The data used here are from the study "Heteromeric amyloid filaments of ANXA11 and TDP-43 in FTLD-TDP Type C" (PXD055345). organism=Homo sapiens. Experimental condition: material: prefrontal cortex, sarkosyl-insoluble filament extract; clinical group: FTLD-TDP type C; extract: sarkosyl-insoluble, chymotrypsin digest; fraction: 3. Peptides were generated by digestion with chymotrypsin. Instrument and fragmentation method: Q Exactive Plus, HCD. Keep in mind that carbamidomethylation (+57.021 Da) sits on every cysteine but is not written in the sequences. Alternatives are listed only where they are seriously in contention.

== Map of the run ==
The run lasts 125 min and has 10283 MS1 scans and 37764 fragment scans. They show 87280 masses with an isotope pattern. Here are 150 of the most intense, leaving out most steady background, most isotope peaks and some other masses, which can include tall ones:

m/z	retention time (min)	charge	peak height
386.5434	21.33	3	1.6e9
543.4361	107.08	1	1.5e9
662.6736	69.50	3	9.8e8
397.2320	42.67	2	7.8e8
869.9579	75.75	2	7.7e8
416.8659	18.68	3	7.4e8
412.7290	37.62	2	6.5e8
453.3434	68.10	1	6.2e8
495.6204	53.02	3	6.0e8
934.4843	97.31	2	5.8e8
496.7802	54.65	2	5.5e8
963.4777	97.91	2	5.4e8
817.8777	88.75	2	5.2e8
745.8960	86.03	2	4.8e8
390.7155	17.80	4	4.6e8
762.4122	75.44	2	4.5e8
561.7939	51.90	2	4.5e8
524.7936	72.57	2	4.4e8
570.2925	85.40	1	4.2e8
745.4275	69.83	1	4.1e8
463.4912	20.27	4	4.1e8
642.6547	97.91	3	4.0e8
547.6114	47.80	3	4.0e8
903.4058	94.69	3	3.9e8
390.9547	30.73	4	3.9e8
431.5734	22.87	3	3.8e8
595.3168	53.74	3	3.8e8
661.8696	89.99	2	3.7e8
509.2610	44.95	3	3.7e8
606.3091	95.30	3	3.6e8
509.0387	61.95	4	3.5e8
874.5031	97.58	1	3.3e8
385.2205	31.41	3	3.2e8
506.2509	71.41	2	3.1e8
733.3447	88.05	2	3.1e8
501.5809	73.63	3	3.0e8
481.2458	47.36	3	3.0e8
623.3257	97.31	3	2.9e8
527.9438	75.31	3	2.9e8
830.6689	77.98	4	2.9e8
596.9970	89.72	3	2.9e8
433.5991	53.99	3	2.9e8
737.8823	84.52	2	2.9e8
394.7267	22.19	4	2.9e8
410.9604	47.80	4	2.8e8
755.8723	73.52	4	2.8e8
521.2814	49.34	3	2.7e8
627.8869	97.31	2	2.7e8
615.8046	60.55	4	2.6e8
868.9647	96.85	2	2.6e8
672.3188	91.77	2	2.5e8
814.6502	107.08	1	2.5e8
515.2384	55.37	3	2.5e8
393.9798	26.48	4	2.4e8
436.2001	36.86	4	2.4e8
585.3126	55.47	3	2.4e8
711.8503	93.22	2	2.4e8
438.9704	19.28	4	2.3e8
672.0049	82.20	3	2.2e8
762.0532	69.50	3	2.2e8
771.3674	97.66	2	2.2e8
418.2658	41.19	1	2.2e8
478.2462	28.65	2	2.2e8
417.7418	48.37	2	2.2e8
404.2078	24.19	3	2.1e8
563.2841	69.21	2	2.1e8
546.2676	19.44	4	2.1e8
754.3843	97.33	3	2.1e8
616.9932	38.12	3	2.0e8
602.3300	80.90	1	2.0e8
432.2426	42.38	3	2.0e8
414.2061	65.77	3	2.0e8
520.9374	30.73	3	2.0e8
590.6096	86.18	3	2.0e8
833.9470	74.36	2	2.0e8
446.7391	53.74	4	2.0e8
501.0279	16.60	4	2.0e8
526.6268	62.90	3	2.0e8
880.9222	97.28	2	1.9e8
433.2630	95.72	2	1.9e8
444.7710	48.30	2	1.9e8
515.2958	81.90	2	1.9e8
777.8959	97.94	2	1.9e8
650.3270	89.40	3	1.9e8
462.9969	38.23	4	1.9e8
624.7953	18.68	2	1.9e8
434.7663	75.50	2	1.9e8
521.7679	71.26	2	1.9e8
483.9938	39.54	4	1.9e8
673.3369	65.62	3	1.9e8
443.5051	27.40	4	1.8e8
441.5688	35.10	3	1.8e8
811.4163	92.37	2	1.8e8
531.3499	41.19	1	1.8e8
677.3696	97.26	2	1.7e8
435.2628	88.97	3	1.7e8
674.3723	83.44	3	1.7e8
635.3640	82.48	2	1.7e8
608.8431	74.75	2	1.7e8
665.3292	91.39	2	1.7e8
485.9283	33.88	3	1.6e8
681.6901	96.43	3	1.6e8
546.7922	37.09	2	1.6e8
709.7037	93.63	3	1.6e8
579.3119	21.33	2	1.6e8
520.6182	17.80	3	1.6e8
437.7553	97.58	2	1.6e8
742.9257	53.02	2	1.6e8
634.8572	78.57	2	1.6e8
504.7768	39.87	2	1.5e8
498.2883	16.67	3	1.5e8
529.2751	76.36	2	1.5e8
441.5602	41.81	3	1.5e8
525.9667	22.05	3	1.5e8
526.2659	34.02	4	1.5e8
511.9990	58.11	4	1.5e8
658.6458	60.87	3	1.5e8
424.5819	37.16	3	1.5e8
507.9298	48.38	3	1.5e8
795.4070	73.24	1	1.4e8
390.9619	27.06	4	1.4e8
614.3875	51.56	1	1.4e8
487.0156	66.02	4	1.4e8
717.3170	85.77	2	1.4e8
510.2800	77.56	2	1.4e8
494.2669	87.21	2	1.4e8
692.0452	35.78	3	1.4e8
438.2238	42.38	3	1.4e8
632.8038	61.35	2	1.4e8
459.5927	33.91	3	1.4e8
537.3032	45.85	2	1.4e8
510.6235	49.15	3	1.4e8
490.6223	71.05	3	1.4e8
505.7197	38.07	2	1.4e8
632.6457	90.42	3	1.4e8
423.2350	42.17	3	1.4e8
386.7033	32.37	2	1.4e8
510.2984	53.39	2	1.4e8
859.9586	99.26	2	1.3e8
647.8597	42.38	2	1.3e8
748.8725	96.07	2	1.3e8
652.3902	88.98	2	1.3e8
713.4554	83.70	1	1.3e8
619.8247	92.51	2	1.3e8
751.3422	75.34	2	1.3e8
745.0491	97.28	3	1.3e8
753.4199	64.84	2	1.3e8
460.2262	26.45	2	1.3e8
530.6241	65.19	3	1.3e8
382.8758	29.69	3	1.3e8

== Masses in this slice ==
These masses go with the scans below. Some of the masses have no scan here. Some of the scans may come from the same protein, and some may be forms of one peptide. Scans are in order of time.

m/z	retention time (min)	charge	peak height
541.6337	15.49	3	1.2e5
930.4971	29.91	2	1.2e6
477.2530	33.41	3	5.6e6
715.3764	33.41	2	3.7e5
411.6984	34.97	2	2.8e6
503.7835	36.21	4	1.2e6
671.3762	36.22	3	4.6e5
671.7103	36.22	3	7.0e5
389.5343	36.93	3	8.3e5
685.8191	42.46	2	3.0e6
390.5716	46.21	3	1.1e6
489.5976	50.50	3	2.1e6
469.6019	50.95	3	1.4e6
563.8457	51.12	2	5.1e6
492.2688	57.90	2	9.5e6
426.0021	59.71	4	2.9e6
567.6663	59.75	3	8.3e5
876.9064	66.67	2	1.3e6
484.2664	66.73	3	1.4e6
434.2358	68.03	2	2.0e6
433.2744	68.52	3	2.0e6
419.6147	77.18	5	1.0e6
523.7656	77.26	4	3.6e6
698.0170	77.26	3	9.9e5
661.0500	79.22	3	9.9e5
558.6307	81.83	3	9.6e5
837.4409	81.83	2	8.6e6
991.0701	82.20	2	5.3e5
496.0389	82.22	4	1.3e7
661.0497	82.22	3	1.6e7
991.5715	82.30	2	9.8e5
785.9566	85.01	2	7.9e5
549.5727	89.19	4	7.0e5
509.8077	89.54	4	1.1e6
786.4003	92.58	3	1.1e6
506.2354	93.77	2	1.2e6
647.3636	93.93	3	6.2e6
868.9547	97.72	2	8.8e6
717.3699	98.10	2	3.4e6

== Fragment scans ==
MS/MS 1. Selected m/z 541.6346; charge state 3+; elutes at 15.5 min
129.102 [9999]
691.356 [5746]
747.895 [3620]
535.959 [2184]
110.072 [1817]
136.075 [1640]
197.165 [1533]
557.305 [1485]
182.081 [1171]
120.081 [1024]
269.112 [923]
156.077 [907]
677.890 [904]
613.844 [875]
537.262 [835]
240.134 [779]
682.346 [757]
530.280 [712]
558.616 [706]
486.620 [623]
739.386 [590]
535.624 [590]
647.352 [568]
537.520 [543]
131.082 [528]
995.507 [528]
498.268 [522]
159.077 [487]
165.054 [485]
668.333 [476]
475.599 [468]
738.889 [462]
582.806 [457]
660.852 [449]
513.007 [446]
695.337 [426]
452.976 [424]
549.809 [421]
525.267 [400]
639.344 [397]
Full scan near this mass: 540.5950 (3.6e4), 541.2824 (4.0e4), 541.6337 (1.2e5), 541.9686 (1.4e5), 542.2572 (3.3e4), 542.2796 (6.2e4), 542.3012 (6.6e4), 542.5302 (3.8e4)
Annotation:
182.081	y1
269.112	y2
525.267	y4
498.268	y8 2+
691.356	y12 2+
747.895	y13 2+
549.809	b10 2+
613.844	b11 2+
677.890	b12 2+
682.346	y12-H2O 2+
738.889	y13-H2O 2+
739.386	y13-NH3 2+
535.624	parent-H2O 3+
535.959	parent-NH3 3+
136.075	imm Y
Rank 1: KIGSLEGKREQKSY
Est. probability: 0.99

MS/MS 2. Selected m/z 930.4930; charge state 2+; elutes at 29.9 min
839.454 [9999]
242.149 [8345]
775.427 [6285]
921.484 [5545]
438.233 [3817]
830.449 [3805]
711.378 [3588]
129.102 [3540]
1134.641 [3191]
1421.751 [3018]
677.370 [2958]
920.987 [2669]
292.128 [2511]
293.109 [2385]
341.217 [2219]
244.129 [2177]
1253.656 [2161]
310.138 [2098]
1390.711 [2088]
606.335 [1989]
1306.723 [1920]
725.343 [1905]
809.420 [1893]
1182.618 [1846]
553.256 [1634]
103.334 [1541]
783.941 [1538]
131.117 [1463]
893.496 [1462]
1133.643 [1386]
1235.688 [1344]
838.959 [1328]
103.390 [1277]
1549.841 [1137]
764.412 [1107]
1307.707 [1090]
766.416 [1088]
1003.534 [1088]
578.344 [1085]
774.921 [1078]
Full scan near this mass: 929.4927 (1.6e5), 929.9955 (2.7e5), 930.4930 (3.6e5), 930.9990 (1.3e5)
Annotation: no assignments
Rank 1: no reliable match

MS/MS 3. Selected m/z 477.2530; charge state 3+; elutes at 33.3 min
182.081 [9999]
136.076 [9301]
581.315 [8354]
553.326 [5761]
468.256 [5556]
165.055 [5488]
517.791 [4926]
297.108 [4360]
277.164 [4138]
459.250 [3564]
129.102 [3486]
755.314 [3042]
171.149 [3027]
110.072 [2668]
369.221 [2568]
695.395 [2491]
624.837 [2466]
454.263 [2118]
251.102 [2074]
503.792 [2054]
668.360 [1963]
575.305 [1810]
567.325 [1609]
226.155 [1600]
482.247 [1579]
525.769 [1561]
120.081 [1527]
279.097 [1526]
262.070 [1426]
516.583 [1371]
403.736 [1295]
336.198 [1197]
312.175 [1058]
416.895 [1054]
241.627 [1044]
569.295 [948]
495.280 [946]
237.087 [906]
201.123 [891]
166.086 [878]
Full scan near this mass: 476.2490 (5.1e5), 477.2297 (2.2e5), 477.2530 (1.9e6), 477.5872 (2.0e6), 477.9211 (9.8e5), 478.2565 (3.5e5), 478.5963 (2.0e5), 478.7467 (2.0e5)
Annotation:
182.081	y1
297.108	y2
482.247	b4
241.627	b4 2+
581.315	b5
403.736	b7 2+
468.256	b8 2+
517.791	b9 2+
567.325	b10 2+
624.837	b11 2+
279.097	y2-H2O
459.250	b8-H2O 2+
226.155	int PK
454.263	int VPKE
668.360	int PKEVVD
110.072	imm H
136.076	imm Y
Rank 1: HRTSVPKEVVDY
Est. probability: 0.99

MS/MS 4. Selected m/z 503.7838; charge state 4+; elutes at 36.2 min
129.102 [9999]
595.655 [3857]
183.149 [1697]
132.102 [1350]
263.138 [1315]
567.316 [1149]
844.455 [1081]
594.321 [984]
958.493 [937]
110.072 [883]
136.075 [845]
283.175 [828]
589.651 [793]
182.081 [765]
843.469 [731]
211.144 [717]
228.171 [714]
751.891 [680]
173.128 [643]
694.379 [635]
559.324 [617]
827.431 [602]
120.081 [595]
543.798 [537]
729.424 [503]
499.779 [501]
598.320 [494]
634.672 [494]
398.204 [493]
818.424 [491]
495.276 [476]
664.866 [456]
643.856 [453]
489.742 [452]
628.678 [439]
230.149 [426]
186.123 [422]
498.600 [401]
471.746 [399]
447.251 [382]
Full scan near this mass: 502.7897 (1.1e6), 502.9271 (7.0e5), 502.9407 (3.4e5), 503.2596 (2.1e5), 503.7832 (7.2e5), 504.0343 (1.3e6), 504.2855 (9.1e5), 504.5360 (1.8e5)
Annotation:
132.102	y1
559.324	y5
729.424	y7
843.469	y8
958.493	y9
543.798	y10 2+
594.321	y11 2+
643.856	y12 2+
694.379	y13 2+
751.891	y14 2+
844.455	y16 2+
595.655	y17 3+
628.678	y18 3+
228.171	b2
211.144	b2-NH3
283.175	int PGK
398.204	int PGKD
598.320	int PGKDTV
Rank 1: KVPGKDTVTKDNGIRPSSL
Est. probability: 0.99

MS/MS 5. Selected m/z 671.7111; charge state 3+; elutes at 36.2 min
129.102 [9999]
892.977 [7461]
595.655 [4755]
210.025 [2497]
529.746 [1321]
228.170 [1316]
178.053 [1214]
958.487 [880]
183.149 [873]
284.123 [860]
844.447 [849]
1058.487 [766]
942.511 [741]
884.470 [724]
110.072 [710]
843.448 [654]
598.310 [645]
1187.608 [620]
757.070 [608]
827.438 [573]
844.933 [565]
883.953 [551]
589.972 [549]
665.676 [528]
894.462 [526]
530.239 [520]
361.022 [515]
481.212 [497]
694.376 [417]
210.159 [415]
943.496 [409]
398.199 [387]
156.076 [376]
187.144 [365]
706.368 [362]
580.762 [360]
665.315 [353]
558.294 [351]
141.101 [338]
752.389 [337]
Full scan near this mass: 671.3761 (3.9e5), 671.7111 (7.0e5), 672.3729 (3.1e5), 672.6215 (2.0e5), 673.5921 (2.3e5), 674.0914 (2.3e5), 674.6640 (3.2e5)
Annotation:
958.487	y9
694.376	y13 2+
844.447	y16 2+
892.977	y17 2+
595.655	y17 3+
942.511	y18 2+
228.170	b2
884.470	y17-NH3 2+
210.159	b2-H2O
398.199	int PGKD
Rank 1: KVPGKDTVTKDNGIRPSSL via the M+1 peak
Est. probability: 0.90

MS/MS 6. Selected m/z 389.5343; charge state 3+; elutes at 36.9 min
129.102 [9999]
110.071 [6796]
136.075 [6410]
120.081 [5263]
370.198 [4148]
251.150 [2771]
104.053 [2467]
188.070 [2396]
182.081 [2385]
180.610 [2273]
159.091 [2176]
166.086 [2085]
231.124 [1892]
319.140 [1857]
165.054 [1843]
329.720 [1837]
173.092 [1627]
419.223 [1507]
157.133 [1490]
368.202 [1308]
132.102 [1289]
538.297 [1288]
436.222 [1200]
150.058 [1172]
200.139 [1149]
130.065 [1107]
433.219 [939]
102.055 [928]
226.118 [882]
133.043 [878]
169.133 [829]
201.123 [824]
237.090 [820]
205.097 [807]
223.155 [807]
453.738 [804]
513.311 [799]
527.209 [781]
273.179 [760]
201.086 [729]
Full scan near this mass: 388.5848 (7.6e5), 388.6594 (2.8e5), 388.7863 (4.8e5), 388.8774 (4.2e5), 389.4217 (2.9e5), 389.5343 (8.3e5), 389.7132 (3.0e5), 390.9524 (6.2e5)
Annotation:
150.058	y1
237.090	y2
436.222	y4
453.738	y8 2+
368.202	parent-CH4SO 3+
104.053	imm M
Rank 1: M[Oxidation]LDLNKAKSM
Est. probability: 0.70

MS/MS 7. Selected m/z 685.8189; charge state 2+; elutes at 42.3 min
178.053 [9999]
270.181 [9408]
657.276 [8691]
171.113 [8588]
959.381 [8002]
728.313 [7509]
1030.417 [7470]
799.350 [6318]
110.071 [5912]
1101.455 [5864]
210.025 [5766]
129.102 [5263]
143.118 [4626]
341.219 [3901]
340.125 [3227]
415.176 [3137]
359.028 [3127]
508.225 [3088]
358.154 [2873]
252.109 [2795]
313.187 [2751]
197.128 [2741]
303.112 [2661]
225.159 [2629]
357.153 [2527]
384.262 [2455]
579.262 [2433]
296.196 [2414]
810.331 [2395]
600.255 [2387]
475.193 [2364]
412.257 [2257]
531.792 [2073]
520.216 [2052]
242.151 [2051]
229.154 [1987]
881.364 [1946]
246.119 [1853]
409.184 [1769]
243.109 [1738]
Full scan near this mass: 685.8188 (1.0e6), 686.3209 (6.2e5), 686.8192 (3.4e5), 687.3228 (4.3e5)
Annotation:
358.154	y3
415.176	y4
600.255	y6
657.276	y7
728.313	y8
799.350	y9
959.381	y10
1030.417	y11
1101.455	y12
171.113	b2
270.181	b3
341.219	b4
412.257	b5
143.118	a2
384.262	a5
242.151	int VAA
243.109	int GGQ
303.112	int AAC
110.071	imm H
Rank 1: GLVAACAAGGQGHAM
Est. probability: 0.99

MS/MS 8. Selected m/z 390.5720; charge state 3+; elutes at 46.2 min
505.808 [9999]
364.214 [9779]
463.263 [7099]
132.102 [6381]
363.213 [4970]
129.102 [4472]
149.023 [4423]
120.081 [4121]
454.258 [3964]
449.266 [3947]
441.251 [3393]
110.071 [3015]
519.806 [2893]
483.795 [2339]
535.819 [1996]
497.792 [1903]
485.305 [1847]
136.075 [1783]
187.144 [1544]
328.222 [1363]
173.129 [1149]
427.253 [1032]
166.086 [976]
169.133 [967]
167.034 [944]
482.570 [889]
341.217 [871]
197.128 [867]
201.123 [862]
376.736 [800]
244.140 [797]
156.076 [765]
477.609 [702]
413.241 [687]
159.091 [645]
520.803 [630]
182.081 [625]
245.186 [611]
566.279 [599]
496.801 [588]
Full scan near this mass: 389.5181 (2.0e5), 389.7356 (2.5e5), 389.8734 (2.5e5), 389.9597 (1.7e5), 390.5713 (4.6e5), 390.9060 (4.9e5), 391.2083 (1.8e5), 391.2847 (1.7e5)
Annotation:
132.102	y1
245.186	y2
535.819	y9 2+
201.123	b2
364.214	b6 2+
463.263	b8 2+
519.806	b9 2+
328.222	y3-H2O
454.258	b8-H2O 2+
173.129	a2
Rank 1: VTVRRDPTLL
Est. probability: 0.99

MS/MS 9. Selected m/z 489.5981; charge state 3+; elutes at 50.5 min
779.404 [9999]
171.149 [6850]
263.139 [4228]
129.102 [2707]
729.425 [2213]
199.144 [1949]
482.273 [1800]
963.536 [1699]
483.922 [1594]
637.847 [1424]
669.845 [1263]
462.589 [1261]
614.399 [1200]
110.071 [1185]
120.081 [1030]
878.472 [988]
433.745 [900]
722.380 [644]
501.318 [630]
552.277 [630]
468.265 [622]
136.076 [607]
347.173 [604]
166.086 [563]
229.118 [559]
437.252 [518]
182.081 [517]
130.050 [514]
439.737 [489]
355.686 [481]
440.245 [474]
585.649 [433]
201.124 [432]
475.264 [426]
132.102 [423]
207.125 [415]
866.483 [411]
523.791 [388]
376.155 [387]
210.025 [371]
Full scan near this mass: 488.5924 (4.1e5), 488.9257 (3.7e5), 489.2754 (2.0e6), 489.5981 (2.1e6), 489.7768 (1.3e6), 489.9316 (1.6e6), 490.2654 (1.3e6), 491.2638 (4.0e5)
Annotation:
132.102	y1
501.318	y5
614.399	y6
729.425	y7
866.483	y8
433.745	y8 2+
963.536	y9
482.273	y9 2+
669.845	y12 2+
637.847	y12-CH4SO 2+
468.265	parent-CH4SO 3+
483.922	parent-NH3 3+
376.155	int DLM[Oxidation]
110.071	imm H
Rank 1: KDLM[Oxidation]PHDLARAAL
Est. probability: 0.99

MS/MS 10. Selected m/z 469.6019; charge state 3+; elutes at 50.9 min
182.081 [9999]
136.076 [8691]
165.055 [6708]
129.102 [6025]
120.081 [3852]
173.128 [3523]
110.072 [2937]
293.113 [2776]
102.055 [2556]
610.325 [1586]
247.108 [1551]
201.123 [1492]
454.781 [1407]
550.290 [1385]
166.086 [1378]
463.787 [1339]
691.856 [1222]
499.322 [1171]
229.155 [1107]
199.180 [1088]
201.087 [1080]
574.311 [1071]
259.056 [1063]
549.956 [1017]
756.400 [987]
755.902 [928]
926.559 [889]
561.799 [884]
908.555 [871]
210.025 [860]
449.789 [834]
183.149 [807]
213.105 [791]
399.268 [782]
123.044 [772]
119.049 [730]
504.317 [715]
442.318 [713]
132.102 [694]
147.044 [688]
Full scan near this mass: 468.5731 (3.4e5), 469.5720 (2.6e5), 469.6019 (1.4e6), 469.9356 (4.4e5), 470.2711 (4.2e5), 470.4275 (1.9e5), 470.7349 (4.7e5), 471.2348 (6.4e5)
Annotation:
182.081	y1
926.559	b9
463.787	b9 2+
293.113	y2-H2O
574.311	y11-H2O 2+
908.555	b9-H2O
454.781	b9-H2O 2+
504.317	b10-H2O 2+
102.055	imm E
136.076	imm Y
Rank 1: KIKSTGPITVAEY
Est. probability: 0.60

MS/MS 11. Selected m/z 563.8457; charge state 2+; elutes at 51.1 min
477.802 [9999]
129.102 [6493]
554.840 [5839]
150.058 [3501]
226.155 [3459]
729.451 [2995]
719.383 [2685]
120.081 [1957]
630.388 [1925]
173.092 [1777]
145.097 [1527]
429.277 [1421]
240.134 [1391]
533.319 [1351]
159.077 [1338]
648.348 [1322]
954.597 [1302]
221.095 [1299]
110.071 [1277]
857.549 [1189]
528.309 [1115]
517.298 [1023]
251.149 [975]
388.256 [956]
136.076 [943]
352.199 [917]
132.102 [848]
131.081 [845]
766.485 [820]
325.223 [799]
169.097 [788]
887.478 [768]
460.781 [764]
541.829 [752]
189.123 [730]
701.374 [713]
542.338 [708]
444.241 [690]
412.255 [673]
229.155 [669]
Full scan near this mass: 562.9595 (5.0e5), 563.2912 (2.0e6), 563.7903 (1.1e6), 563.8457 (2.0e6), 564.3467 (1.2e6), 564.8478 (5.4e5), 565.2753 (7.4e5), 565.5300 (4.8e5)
Annotation:
132.102	y1
189.123	y2
388.256	y4
517.298	y5
630.388	y6
729.451	y7
857.549	y8
429.277	y8 2+
954.597	y9
477.802	y9 2+
173.092	b2
460.781	b9-H2O 2+
145.097	a2
554.840	parent-H2O 2+
226.155	int PK
325.223	int PKV
Rank 1: ATPKVLEKAGL
Est. probability: 0.99

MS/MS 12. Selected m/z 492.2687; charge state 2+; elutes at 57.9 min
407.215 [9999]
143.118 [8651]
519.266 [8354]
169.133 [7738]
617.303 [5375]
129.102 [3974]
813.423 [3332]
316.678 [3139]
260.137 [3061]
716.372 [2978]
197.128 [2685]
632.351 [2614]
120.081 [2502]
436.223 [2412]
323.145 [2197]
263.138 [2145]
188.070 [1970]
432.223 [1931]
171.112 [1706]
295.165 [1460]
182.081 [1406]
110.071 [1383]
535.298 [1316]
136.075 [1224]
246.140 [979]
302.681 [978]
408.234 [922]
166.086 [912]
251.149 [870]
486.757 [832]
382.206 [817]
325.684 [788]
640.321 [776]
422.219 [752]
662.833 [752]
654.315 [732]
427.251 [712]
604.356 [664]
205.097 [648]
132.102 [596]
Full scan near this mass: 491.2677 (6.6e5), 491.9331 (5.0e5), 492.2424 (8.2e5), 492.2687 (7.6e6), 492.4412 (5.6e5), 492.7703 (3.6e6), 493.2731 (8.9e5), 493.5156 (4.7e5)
Annotation:
182.081	y1
295.165	y2
432.223	y3
617.303	y5
716.372	y6
813.423	y7
407.215	y7 2+
171.112	b2
143.118	a2
169.133	int PV-CO
197.128	int PV
251.149	int HI
323.145	int GQH
382.206	int PVGQ
519.266	int PVGQH
632.351	int PVGQHI
110.071	imm H
136.075	imm Y
Rank 1: GLPVGQHIY
Est. probability: 0.99

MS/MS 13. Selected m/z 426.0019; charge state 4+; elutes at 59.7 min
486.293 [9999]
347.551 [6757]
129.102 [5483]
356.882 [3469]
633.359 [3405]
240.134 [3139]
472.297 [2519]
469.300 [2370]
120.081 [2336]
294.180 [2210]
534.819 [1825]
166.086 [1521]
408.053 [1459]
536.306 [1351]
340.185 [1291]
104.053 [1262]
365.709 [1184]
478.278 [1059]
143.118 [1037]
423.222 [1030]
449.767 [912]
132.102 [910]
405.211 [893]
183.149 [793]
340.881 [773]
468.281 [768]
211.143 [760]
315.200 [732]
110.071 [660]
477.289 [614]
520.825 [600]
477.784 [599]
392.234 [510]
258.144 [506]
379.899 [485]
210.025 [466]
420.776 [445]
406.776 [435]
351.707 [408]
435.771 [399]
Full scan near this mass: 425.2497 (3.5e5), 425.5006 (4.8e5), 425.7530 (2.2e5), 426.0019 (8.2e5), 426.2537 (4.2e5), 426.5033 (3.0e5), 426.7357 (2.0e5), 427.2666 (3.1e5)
Annotation:
166.086	y1
294.180	y2
423.222	y3
536.306	y4
633.359	y5
365.709	y6 2+
351.707	b6 2+
486.293	b9 2+
534.819	b10 2+
356.882	b10 3+
405.211	y3-H2O
392.234	b7-H2O 2+
477.289	b9-H2O 2+
477.784	b9-NH3 2+
183.149	int LP-CO
211.143	int LP
240.134	int EK-H2O
258.144	int EK
340.185	int PLE
468.281	int PLEK
104.053	imm M
120.081	imm F
Rank 1: MGRKTKVGLPPLEKF
Est. probability: 0.99

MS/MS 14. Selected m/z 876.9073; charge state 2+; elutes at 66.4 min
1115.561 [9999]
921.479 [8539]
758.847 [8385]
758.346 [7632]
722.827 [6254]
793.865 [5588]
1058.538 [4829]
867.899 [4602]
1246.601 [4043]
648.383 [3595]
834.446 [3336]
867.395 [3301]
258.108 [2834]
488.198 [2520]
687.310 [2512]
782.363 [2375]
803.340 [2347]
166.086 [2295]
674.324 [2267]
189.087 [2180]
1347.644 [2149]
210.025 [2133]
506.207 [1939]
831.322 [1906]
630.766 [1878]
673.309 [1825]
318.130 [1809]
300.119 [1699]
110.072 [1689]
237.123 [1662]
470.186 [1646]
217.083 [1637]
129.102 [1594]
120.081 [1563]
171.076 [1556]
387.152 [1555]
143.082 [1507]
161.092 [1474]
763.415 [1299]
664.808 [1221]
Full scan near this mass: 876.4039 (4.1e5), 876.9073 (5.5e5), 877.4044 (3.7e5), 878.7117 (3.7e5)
Annotation:
166.086	y1
237.123	y2
648.383	y6
763.415	y7
834.446	y8
921.479	y9
1058.538	y10
1115.561	y11
1246.601	y12
1347.644	y13
674.324	y13 2+
782.363	y15 2+
189.087	b2
506.207	b5
831.322	b8
630.766	b12 2+
687.310	b13 2+
722.827	b14 2+
758.346	b15 2+
793.865	b16 2+
171.076	b2-H2O
258.108	b3-H2O
387.152	b4-H2O
488.198	b5-H2O
161.092	a2
803.340	a8
867.395	parent-H2O 2+
867.899	parent-NH3 2+
143.082	int AA
217.083	int SE
300.119	int TSE-H2O
318.130	int TSE
110.072	imm H
120.081	imm F
758.847	b15 2+ isotope
Rank 1: STSETMGHSADRLAAAF via the M+1 peak
Est. probability: 0.99

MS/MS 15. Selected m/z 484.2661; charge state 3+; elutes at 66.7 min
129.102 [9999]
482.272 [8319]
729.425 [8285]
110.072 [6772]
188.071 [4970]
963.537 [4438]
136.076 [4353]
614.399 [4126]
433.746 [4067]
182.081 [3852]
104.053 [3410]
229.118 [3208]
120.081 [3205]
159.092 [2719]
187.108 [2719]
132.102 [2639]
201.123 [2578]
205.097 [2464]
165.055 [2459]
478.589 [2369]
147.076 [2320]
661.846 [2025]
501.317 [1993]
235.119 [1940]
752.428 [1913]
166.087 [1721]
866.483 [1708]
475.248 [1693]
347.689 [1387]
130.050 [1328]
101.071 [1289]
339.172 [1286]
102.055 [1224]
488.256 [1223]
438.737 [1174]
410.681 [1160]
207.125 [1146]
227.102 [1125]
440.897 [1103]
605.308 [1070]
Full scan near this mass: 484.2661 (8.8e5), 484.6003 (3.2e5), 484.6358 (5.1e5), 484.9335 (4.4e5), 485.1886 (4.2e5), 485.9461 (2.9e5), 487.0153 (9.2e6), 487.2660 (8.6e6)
Relative to scan 9, the neutral mass is about 16.00 Da lighter. The peaks in common include scan 9's y1, y5, y6, y7, y8, y8 2+, y9 and y9 2+. Moved by the same mass, divided by the ion's charge: scan 9's y12 2+ to 661.846.
Annotation:
132.102	y1
501.317	y5
614.399	y6
729.425	y7
866.483	y8
433.746	y8 2+
963.537	y9
482.272	y9 2+
661.846	y12 2+
488.256	b4
227.102	b2-NH3
478.589	parent-NH3 3+
201.123	int DL-CO
207.125	int PH-CO
229.118	int DL
235.119	int PH
104.053	imm M
110.072	imm H
Rank 1: KDLMPHDLARAAL
Est. probability: 0.99

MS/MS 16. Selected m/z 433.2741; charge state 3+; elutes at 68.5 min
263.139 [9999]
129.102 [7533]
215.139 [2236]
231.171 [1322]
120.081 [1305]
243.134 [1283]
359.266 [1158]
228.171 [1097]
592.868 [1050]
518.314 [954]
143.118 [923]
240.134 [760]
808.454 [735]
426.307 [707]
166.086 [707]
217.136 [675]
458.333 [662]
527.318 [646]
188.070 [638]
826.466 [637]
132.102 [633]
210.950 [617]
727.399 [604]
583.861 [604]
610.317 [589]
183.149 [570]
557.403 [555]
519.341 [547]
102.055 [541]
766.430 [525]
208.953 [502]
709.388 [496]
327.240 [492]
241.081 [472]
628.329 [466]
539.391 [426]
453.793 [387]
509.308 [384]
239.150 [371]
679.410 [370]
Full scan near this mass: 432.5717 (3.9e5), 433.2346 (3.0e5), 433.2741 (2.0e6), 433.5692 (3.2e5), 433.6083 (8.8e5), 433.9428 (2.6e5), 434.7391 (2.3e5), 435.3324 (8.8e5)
Annotation:
132.102	y1
231.171	y2
359.266	y3
458.333	y4
557.403	y5
592.868	y10 2+
243.134	b2
628.329	b5
583.861	b10 2+
519.341	y9-H2O 2+
610.317	b5-H2O
215.139	a2
327.240	int VVK
426.307	int VVKV
102.055	imm E
Rank 1: IEEQKIVVKVL
Est. probability: 0.99

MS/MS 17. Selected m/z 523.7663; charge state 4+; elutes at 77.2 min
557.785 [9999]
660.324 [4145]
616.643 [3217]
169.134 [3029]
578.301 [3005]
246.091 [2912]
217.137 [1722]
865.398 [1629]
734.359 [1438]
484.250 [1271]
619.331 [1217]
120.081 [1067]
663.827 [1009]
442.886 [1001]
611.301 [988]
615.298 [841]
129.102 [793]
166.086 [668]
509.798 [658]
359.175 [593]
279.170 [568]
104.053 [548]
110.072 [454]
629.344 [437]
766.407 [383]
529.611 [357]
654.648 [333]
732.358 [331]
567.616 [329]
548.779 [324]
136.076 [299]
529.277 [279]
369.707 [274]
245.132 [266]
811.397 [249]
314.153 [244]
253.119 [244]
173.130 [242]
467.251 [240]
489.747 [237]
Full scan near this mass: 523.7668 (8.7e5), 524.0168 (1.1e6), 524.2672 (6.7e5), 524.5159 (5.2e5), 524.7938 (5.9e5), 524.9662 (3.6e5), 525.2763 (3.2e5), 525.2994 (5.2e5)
Annotation:
166.086	y1
253.119	y2
811.397	y7
484.250	y8 2+
557.785	y9 2+
615.298	y10 2+
663.827	y11 2+
442.886	y11 3+
732.358	y12 2+
578.301	y14 3+
616.643	y15 3+
660.324	y16 3+
245.132	b2
629.344	b5
766.407	b6
489.747	b8 2+
548.779	y9-H2O 2+
217.137	a2
104.053	imm M
110.072	imm H
120.081	imm F
Rank 1: LMDLRHPDFRESSRVSF
Est. probability: 0.99

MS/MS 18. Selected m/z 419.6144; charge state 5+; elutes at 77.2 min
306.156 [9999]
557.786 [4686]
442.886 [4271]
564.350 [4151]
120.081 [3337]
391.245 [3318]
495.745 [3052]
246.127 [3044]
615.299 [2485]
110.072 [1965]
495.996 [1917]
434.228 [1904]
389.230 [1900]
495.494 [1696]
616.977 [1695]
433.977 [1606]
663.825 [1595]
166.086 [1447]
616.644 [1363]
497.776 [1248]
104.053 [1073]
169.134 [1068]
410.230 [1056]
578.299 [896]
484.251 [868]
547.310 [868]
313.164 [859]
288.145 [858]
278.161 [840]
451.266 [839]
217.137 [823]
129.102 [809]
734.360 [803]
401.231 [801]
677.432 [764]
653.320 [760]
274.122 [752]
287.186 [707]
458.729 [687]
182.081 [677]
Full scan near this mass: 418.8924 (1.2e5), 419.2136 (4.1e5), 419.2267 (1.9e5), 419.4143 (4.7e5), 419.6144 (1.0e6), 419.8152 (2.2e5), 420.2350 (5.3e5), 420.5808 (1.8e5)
Annotation:
166.086	y1
484.251	y8 2+
557.786	y9 2+
615.299	y10 2+
663.825	y11 2+
442.886	y11 3+
578.299	y14 3+
616.644	y15 3+
217.137	a2
104.053	imm M
110.072	imm H
120.081	imm F
616.977	y15 3+ isotope
Rank 1: LMDLRHPDFRESSRVSF via the M+2 peak
Est. probability: 0.90

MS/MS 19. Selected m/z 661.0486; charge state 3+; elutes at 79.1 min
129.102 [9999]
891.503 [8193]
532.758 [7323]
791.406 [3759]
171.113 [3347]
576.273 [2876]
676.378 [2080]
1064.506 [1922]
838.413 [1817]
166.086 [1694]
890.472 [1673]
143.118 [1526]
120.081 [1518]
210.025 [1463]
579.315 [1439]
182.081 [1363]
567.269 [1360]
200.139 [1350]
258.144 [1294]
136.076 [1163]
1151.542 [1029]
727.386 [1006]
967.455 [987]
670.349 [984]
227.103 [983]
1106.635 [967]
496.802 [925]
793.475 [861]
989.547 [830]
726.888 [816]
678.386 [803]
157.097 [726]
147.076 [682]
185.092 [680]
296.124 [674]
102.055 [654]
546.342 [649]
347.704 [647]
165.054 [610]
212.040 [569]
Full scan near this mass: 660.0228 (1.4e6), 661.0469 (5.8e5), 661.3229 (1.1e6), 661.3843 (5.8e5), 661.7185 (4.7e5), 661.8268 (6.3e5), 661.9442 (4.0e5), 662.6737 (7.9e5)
Annotation:
166.086	y1
676.378	y6
791.406	y7
890.472	y8
989.547	y9
891.503	y16 2+
200.139	b2
496.802	b9 2+
546.342	b10 2+
120.081	imm F
Rank 1: AKPNIRNVVVVDGVRTPF
Est. probability: 0.90

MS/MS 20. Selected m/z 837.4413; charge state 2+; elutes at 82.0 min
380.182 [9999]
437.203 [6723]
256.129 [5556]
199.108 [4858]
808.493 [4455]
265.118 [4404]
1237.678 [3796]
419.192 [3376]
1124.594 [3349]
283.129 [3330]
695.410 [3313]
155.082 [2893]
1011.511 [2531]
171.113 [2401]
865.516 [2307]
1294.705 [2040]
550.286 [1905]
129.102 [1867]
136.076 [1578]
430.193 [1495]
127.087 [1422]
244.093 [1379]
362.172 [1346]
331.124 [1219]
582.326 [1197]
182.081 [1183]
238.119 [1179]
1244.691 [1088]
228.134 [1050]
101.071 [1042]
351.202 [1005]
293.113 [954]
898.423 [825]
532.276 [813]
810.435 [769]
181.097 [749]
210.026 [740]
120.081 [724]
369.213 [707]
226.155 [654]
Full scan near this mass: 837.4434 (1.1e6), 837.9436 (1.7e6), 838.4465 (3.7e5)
Annotation:
182.081	y1
283.129	y2
380.182	y3
437.203	y4
550.286	y5
1244.691	y11
430.193	b4
898.423	b8
1011.511	b9
1124.594	b10
1237.678	b11
1294.705	b12
265.118	y2-H2O
362.172	y3-H2O
419.192	y4-H2O
532.276	y5-H2O
127.087	int GP-CO
155.082	int GP
171.113	int LG
181.097	int PT-H2O
199.108	int PT
226.155	int PK
238.119	int GPT-H2O
244.093	int QD
256.129	int GPT
331.124	int SQD
369.213	int LGPT
582.326	int PKDQL
695.410	int PKDQLL
101.071	imm Q
136.076	imm Y
Rank 1: VSQDPKDQLLLGPTY
Est. probability: 0.99

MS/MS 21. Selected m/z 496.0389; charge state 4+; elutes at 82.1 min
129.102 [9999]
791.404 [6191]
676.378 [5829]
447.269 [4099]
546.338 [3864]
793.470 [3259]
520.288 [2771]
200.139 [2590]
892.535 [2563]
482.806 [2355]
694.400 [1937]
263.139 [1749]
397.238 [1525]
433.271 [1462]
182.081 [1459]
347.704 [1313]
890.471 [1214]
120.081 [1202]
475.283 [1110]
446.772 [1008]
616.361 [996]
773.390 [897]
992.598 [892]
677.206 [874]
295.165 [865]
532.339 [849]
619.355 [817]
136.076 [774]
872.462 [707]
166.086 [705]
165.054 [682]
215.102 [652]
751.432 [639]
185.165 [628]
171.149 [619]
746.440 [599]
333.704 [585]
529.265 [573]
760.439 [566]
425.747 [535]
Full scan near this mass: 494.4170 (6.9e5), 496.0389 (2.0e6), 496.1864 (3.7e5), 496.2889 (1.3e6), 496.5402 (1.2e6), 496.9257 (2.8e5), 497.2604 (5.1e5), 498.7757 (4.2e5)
The same neutral mass as scan 19, at another charge, but 3 min later. Recurring here: that scan's b2, b10 2+, y1, y6, y7 and y8.
Annotation:
166.086	y1
263.139	y2
520.288	y4
619.355	y5
676.378	y6
791.404	y7
890.471	y8
200.139	b2
447.269	b8 2+
992.598	b9
546.338	b10 2+
773.390	y7-H2O
872.462	y8-H2O
215.102	int VD
694.400	int PNIRNV
120.081	imm F
Rank 1: AKPNIRNVVVVDGVRTPF
Est. probability: 0.99

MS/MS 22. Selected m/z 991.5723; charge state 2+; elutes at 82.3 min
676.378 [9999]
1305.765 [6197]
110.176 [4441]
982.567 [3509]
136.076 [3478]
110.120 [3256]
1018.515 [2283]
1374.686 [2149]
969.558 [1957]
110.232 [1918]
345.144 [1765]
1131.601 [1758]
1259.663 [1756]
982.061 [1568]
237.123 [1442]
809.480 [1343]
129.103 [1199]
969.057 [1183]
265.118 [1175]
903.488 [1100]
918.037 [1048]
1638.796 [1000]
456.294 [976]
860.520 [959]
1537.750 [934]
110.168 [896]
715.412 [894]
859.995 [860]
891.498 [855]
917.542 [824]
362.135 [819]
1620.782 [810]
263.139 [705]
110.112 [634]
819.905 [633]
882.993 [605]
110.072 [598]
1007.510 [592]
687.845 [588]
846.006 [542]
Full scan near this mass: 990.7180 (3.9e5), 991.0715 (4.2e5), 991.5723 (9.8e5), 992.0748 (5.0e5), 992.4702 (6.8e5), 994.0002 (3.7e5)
Annotation:
263.139	y2
676.378	y6
891.498	y16 2+
1305.765	b12
809.480	b15 2+
882.993	y16-NH3 2+
982.061	parent-H2O 2+
982.567	parent-H2O 2+ isotope
Rank 1: AKPNIRNVVVVDGVRTPF via the M+1 peak
Est. probability: 0.60

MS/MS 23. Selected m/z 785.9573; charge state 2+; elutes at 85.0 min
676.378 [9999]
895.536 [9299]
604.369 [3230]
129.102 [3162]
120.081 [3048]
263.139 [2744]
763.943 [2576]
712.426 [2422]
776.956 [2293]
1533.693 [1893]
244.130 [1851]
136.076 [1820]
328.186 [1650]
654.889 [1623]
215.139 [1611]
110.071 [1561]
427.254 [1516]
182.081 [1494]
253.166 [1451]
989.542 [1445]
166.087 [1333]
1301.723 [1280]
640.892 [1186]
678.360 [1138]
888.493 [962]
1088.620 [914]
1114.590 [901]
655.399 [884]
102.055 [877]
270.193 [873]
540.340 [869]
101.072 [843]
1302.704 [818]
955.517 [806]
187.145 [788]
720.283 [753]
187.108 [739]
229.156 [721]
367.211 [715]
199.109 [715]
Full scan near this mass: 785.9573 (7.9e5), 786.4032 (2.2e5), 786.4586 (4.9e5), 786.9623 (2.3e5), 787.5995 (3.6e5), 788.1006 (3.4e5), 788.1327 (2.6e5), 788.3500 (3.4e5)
Compared with scan 19, the neutral mass is about 410.22 Da lighter. Shared peaks include scan 19's y1, y6 and y9.
Annotation:
166.087	y1
263.139	y2
676.378	y6
989.542	y9
1088.620	y10
1301.723	y12
270.193	b2
895.536	b8
604.369	b11 2+
654.889	b12 2+
253.166	b2-NH3
367.211	b3-NH3
776.956	parent-H2O 2+
199.109	int TP
120.081	imm F
Rank 1: IRNVVVVDGVRTPF
Est. probability: 0.99

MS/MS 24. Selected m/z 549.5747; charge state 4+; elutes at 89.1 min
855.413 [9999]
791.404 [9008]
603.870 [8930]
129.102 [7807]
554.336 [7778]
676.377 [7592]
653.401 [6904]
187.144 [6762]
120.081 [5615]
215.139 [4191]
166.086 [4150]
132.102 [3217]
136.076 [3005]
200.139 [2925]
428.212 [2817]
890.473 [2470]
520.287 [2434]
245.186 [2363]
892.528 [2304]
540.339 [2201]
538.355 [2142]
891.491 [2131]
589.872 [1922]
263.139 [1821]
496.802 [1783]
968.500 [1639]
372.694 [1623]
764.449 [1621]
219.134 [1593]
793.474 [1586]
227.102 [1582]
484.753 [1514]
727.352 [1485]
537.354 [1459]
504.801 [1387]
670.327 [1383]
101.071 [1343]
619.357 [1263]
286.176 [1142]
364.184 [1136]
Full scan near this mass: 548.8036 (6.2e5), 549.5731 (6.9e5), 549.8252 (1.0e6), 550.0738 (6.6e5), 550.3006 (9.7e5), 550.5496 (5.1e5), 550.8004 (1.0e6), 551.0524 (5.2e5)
Against scan 21, the neutral mass is about 214.14 Da heavier. Shared peaks include scan 21's y1, y2, y4, y5, y6, y7 and y8. Shifted by that mass, divided by the ion's charge: scan 21's b8 2+ to 554.336 (b10 2+ here), b10 2+ to 653.401 (b12 2+ here).
Annotation:
166.086	y1
263.139	y2
364.184	y3
520.287	y4
619.357	y5
676.377	y6
791.404	y7
890.473	y8
215.139	b2
286.176	b3
504.801	b9 2+
554.336	b10 2+
603.870	b11 2+
653.401	b12 2+
187.144	a2
200.139	int AK
120.081	imm F
Rank 1: TLAKPNIRNVVVVDGVRTPF
Est. probability: 0.90

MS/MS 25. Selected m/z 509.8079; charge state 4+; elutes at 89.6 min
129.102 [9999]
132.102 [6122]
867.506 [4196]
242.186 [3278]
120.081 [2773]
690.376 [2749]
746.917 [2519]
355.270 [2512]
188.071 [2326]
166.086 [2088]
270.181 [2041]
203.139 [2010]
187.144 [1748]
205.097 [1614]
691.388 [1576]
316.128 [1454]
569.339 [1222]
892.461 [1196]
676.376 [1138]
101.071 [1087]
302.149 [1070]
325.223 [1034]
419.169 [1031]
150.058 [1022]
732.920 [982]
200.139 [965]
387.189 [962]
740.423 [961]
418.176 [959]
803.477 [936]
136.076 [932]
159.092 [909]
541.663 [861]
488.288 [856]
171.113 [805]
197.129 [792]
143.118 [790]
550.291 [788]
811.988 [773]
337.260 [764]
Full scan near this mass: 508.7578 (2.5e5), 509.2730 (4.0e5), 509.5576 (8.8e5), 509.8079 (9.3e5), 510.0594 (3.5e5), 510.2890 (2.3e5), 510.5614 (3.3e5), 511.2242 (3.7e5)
Annotation:
132.102	y1
203.139	y2
242.186	b2
355.270	b3
803.477	b14 2+
867.506	b15 2+
337.260	b3-H2O
325.223	int PVK
488.288	int PVKY
101.071	imm Q
136.076	imm Y
Rank 1: LKLPVKYPDLPRNAQVAL via the M+1 peak
Est. probability: 0.90

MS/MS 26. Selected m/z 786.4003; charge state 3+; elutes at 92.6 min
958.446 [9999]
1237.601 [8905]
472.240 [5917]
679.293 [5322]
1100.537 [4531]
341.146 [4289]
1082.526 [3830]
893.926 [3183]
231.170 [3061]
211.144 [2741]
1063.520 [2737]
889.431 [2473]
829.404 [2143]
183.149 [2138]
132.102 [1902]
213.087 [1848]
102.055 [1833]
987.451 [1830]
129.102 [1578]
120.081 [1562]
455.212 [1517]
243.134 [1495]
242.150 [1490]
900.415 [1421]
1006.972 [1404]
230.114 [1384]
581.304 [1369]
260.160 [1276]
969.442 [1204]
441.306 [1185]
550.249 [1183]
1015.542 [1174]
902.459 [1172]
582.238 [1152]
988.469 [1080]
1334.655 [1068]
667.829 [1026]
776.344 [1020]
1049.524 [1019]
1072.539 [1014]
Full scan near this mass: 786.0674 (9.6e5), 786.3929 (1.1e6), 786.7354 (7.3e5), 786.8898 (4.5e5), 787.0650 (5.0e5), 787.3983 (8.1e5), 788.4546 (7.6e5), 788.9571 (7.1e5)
Annotation:
132.102	y1
231.170	y2
441.306	y4
987.451	b8
1237.601	b10
1334.655	b11
667.829	b11 2+
829.404	b14 2+
893.926	b15 2+
958.446	b16 2+
1006.972	b17 2+
1063.520	b18 2+
969.442	b8-H2O
183.149	int LP-CO
211.144	int LP
550.249	int PPPEE
582.238	int PPEEE
679.293	int PPPEEE
102.055	imm E
Rank 1: VNEEMIRDHLPPPEEEPLVL via the M+1 peak
Est. probability: 0.90

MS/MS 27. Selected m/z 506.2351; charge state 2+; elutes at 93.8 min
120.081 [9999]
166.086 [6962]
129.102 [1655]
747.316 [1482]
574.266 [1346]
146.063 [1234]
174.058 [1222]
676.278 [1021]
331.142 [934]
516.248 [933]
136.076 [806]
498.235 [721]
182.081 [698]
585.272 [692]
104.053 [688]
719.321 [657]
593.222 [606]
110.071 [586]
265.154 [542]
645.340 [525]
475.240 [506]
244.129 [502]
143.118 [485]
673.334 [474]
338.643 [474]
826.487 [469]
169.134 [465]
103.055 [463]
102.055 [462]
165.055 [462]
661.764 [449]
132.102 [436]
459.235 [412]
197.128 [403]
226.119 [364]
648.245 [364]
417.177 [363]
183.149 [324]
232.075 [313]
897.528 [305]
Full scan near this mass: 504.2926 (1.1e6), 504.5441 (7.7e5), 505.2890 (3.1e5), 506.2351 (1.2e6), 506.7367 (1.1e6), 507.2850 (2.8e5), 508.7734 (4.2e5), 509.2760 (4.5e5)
Annotation:
166.086	y1
265.154	y2
174.058	b1
417.177	b3
516.248	b4
676.278	b5
338.643	b5 2+
747.316	b6
498.235	b4-H2O
146.063	a1
719.321	a6
232.075	int CA
244.129	int DK
331.142	int VCA
459.235	int KVCA
104.053	imm M
120.081	imm F
Rank 1: [Acetyl]-MDKVCAVF
Est. probability: 0.99

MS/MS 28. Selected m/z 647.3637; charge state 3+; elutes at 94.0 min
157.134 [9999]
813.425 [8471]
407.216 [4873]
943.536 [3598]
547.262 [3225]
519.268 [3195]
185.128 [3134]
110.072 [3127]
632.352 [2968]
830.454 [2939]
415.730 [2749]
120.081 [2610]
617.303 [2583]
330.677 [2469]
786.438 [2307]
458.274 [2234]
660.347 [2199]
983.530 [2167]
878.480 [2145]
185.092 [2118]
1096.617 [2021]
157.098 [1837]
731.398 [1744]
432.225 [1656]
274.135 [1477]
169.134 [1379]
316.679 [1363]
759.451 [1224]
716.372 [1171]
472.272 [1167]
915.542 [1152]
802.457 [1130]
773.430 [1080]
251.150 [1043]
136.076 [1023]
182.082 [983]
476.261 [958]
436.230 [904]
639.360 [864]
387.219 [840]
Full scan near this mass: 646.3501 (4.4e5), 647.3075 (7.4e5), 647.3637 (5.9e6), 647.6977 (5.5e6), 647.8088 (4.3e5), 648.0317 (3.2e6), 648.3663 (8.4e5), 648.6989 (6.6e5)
Relative to scan 12, the neutral mass is about 956.55 Da heavier. Recurring here: that scan's y1, y3, y5, y6, y7 and y7 2+.
Annotation:
182.082	y1
432.225	y3
617.303	y5
716.372	y6
813.425	y7
407.216	y7 2+
983.530	y9
1096.617	y10
786.438	y14 2+
878.480	y16 2+
185.128	b2
157.134	a2
157.098	int VG
185.092	int PS
251.150	int HI
436.230	int GQHI
476.261	int PQHI
519.268	int PVGQH
547.262	int PSPQH
632.352	int PVGQHI
660.347	int PSPQHI
110.072	imm H
136.076	imm Y
Rank 1: ALPSPQHILGLPVGQHIY
Est. probability: 0.99

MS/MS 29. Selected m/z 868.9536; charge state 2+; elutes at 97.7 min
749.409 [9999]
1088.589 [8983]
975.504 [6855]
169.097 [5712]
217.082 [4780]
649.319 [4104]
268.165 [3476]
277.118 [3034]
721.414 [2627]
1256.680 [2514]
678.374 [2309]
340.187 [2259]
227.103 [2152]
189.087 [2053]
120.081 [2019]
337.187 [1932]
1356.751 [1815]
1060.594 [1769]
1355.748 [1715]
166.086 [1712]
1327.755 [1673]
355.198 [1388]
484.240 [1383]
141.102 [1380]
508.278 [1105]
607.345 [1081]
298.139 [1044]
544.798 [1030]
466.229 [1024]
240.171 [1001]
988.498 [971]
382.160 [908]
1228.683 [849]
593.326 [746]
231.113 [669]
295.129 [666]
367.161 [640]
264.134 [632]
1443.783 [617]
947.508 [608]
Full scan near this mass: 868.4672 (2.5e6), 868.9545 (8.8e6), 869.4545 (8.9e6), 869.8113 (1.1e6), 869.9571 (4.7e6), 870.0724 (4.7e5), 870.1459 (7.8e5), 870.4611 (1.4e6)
Annotation:
166.086	y1
295.129	y2
382.160	y3
649.319	y6
988.498	y9
678.374	b5
749.409	b6
975.504	b8
1088.589	b9
544.798	b9 2+
593.326	b10 2+
1256.680	b11
1355.748	b12
277.118	y2-H2O
721.414	a6
947.508	a8
1060.594	a9
1228.683	a11
1327.755	a12
141.102	int AP-CO
169.097	int AP
189.087	int SE-CO
217.082	int SE
227.103	int PE
268.165	int PAV
298.139	int APE
340.187	int PEL
355.198	int PAVS
484.240	int PAVSE
508.278	int PELPA
607.345	int PELPAV
120.081	imm F
1356.751	b12 isotope
Rank 1: RFNFLAPELPAVSEF
Est. probability: 0.99

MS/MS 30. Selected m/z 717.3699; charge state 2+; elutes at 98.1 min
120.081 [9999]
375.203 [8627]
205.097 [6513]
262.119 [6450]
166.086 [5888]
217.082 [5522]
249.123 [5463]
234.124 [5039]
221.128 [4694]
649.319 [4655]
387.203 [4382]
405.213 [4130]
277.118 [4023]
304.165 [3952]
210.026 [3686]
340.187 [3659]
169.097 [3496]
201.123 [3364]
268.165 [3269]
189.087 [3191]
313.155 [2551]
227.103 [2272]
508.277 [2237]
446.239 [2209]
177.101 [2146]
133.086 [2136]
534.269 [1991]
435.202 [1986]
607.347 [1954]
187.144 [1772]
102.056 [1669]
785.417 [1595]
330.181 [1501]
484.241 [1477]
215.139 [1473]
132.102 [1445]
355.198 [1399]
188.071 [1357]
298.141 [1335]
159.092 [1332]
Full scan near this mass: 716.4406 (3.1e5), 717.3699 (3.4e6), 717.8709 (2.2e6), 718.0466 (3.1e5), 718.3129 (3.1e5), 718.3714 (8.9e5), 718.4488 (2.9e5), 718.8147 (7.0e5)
Compared with scan 29, the neutral mass is about 303.17 Da lighter. Recurring here: scan 29's y1 and y6. Moved by the same mass: scan 29's b5 to 375.203 (b3 here), b6 to 446.239 (b4 here), b9 to 785.417 (b7 here).
Annotation:
166.086	y1
649.319	y6
262.119	b2
375.203	b3
446.239	b4
785.417	b7
277.118	y2-H2O
234.124	a2
268.165	int PAV
298.141	int APE
340.187	int PEL
355.198	int PAVS
484.241	int PAVSE
508.277	int PELPA
607.347	int PELPAV
102.056	imm E
120.081	imm F
Rank 1: NFLAPELPAVSEF
Est. probability: 0.90

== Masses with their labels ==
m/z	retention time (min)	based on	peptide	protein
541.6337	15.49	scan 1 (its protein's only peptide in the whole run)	KIGSLEGKREQKSY	PIK3C3 (rests on one peptide)
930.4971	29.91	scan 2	not assigned	-
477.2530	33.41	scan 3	HRTSVPKEVVDY	HADHB
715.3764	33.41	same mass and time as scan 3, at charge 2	HRTSVPKEVVDY	HADHB
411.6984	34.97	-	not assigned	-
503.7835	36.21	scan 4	KVPGKDTVTKDNGIRPSSL	HADHB
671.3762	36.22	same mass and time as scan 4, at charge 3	KVPGKDTVTKDNGIRPSSL	HADHB
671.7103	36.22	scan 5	KVPGKDTVTKDNGIRPSSL via the M+1 peak	HADHB
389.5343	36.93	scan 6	M[Oxidation]LDLNKAKSM (uncertain)	HADHB, if the peptide is right
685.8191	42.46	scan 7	GLVAACAAGGQGHAM	HADHB
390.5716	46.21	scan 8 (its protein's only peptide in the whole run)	VTVRRDPTLL	EXOC3 (rests on one peptide)
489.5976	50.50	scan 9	KDLM[Oxidation]PHDLARAAL	HADHB
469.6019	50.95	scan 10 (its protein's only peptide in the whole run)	KIKSTGPITVAEY (uncertain)	NDUFAF7, if the peptide is right (rests on one peptide)
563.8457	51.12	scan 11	ATPKVLEKAGL	HADHB
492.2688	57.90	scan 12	GLPVGQHIY	CYB5R3
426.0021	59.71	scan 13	MGRKTKVGLPPLEKF	HADHB
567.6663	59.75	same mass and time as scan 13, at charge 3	MGRKTKVGLPPLEKF	HADHB
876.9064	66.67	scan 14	STSETMGHSADRLAAAF via the M+1 peak	HADHB
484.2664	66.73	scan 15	KDLMPHDLARAAL	HADHB
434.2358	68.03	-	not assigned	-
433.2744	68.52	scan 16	IEEQKIVVKVL	RPL34
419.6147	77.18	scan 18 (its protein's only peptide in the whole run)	LMDLRHPDFRESSRVSF via the M+2 peak	STXBP1 (rests on one peptide)
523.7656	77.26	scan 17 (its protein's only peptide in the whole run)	LMDLRHPDFRESSRVSF	STXBP1 (rests on one peptide)
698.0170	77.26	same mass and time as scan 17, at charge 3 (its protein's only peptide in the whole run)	LMDLRHPDFRESSRVSF	STXBP1 (rests on one peptide)
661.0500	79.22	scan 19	AKPNIRNVVVVDGVRTPF	HADHB
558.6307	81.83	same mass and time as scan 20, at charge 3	VSQDPKDQLLLGPTY	HADHB
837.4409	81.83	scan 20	VSQDPKDQLLLGPTY	HADHB
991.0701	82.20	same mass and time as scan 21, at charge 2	AKPNIRNVVVVDGVRTPF	HADHB
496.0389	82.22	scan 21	AKPNIRNVVVVDGVRTPF	HADHB
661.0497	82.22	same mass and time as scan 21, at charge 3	AKPNIRNVVVVDGVRTPF	HADHB
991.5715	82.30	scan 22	AKPNIRNVVVVDGVRTPF via the M+1 peak (uncertain)	HADHB, if the peptide is right
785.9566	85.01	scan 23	IRNVVVVDGVRTPF	HADHB
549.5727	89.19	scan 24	TLAKPNIRNVVVVDGVRTPF	HADHB
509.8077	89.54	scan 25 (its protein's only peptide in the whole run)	LKLPVKYPDLPRNAQVAL via the M+1 peak	PIK3C3 (rests on one peptide)
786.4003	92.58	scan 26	VNEEMIRDHLPPPEEEPLVL via the M+1 peak	CYB5R3
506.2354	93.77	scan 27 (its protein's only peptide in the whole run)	[Acetyl]-MDKVCAVF	CBR4 (rests on one peptide)
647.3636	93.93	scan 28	ALPSPQHILGLPVGQHIY	CYB5R3
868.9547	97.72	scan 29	RFNFLAPELPAVSEF	HADHB
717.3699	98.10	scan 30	NFLAPELPAVSEF	HADHB

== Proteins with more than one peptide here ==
- Scans 1 and 25: 2 peptides of Phosphatidylinositol 3-kinase catalytic subunit type 3 (PIK3C3, Q8NEB9). These scans cover residues 22-35 and 91-108 of its 887 residues.
- Scans 3, 4, 5, 7, 9, 11, 13, 14, 15, 19, 20, 21, 23, 24, 29 and 30: 13 peptides of Trifunctional enzyme subunit beta, mitochondrial (HADHB, P55084). These scans cover residues 45-64, 72-84, 89-100, 203-234, 268-286, 343-368, 403-417 and 453-467 of its 474 residues. Scans 6 and 22 may belong here too.
- Scans 12, 26 and 28: 3 peptides of NADH-cytochrome b5 reductase 3 (CYB5R3, P00387). These scans cover residues 63-80 and 253-272 of its 301 residues.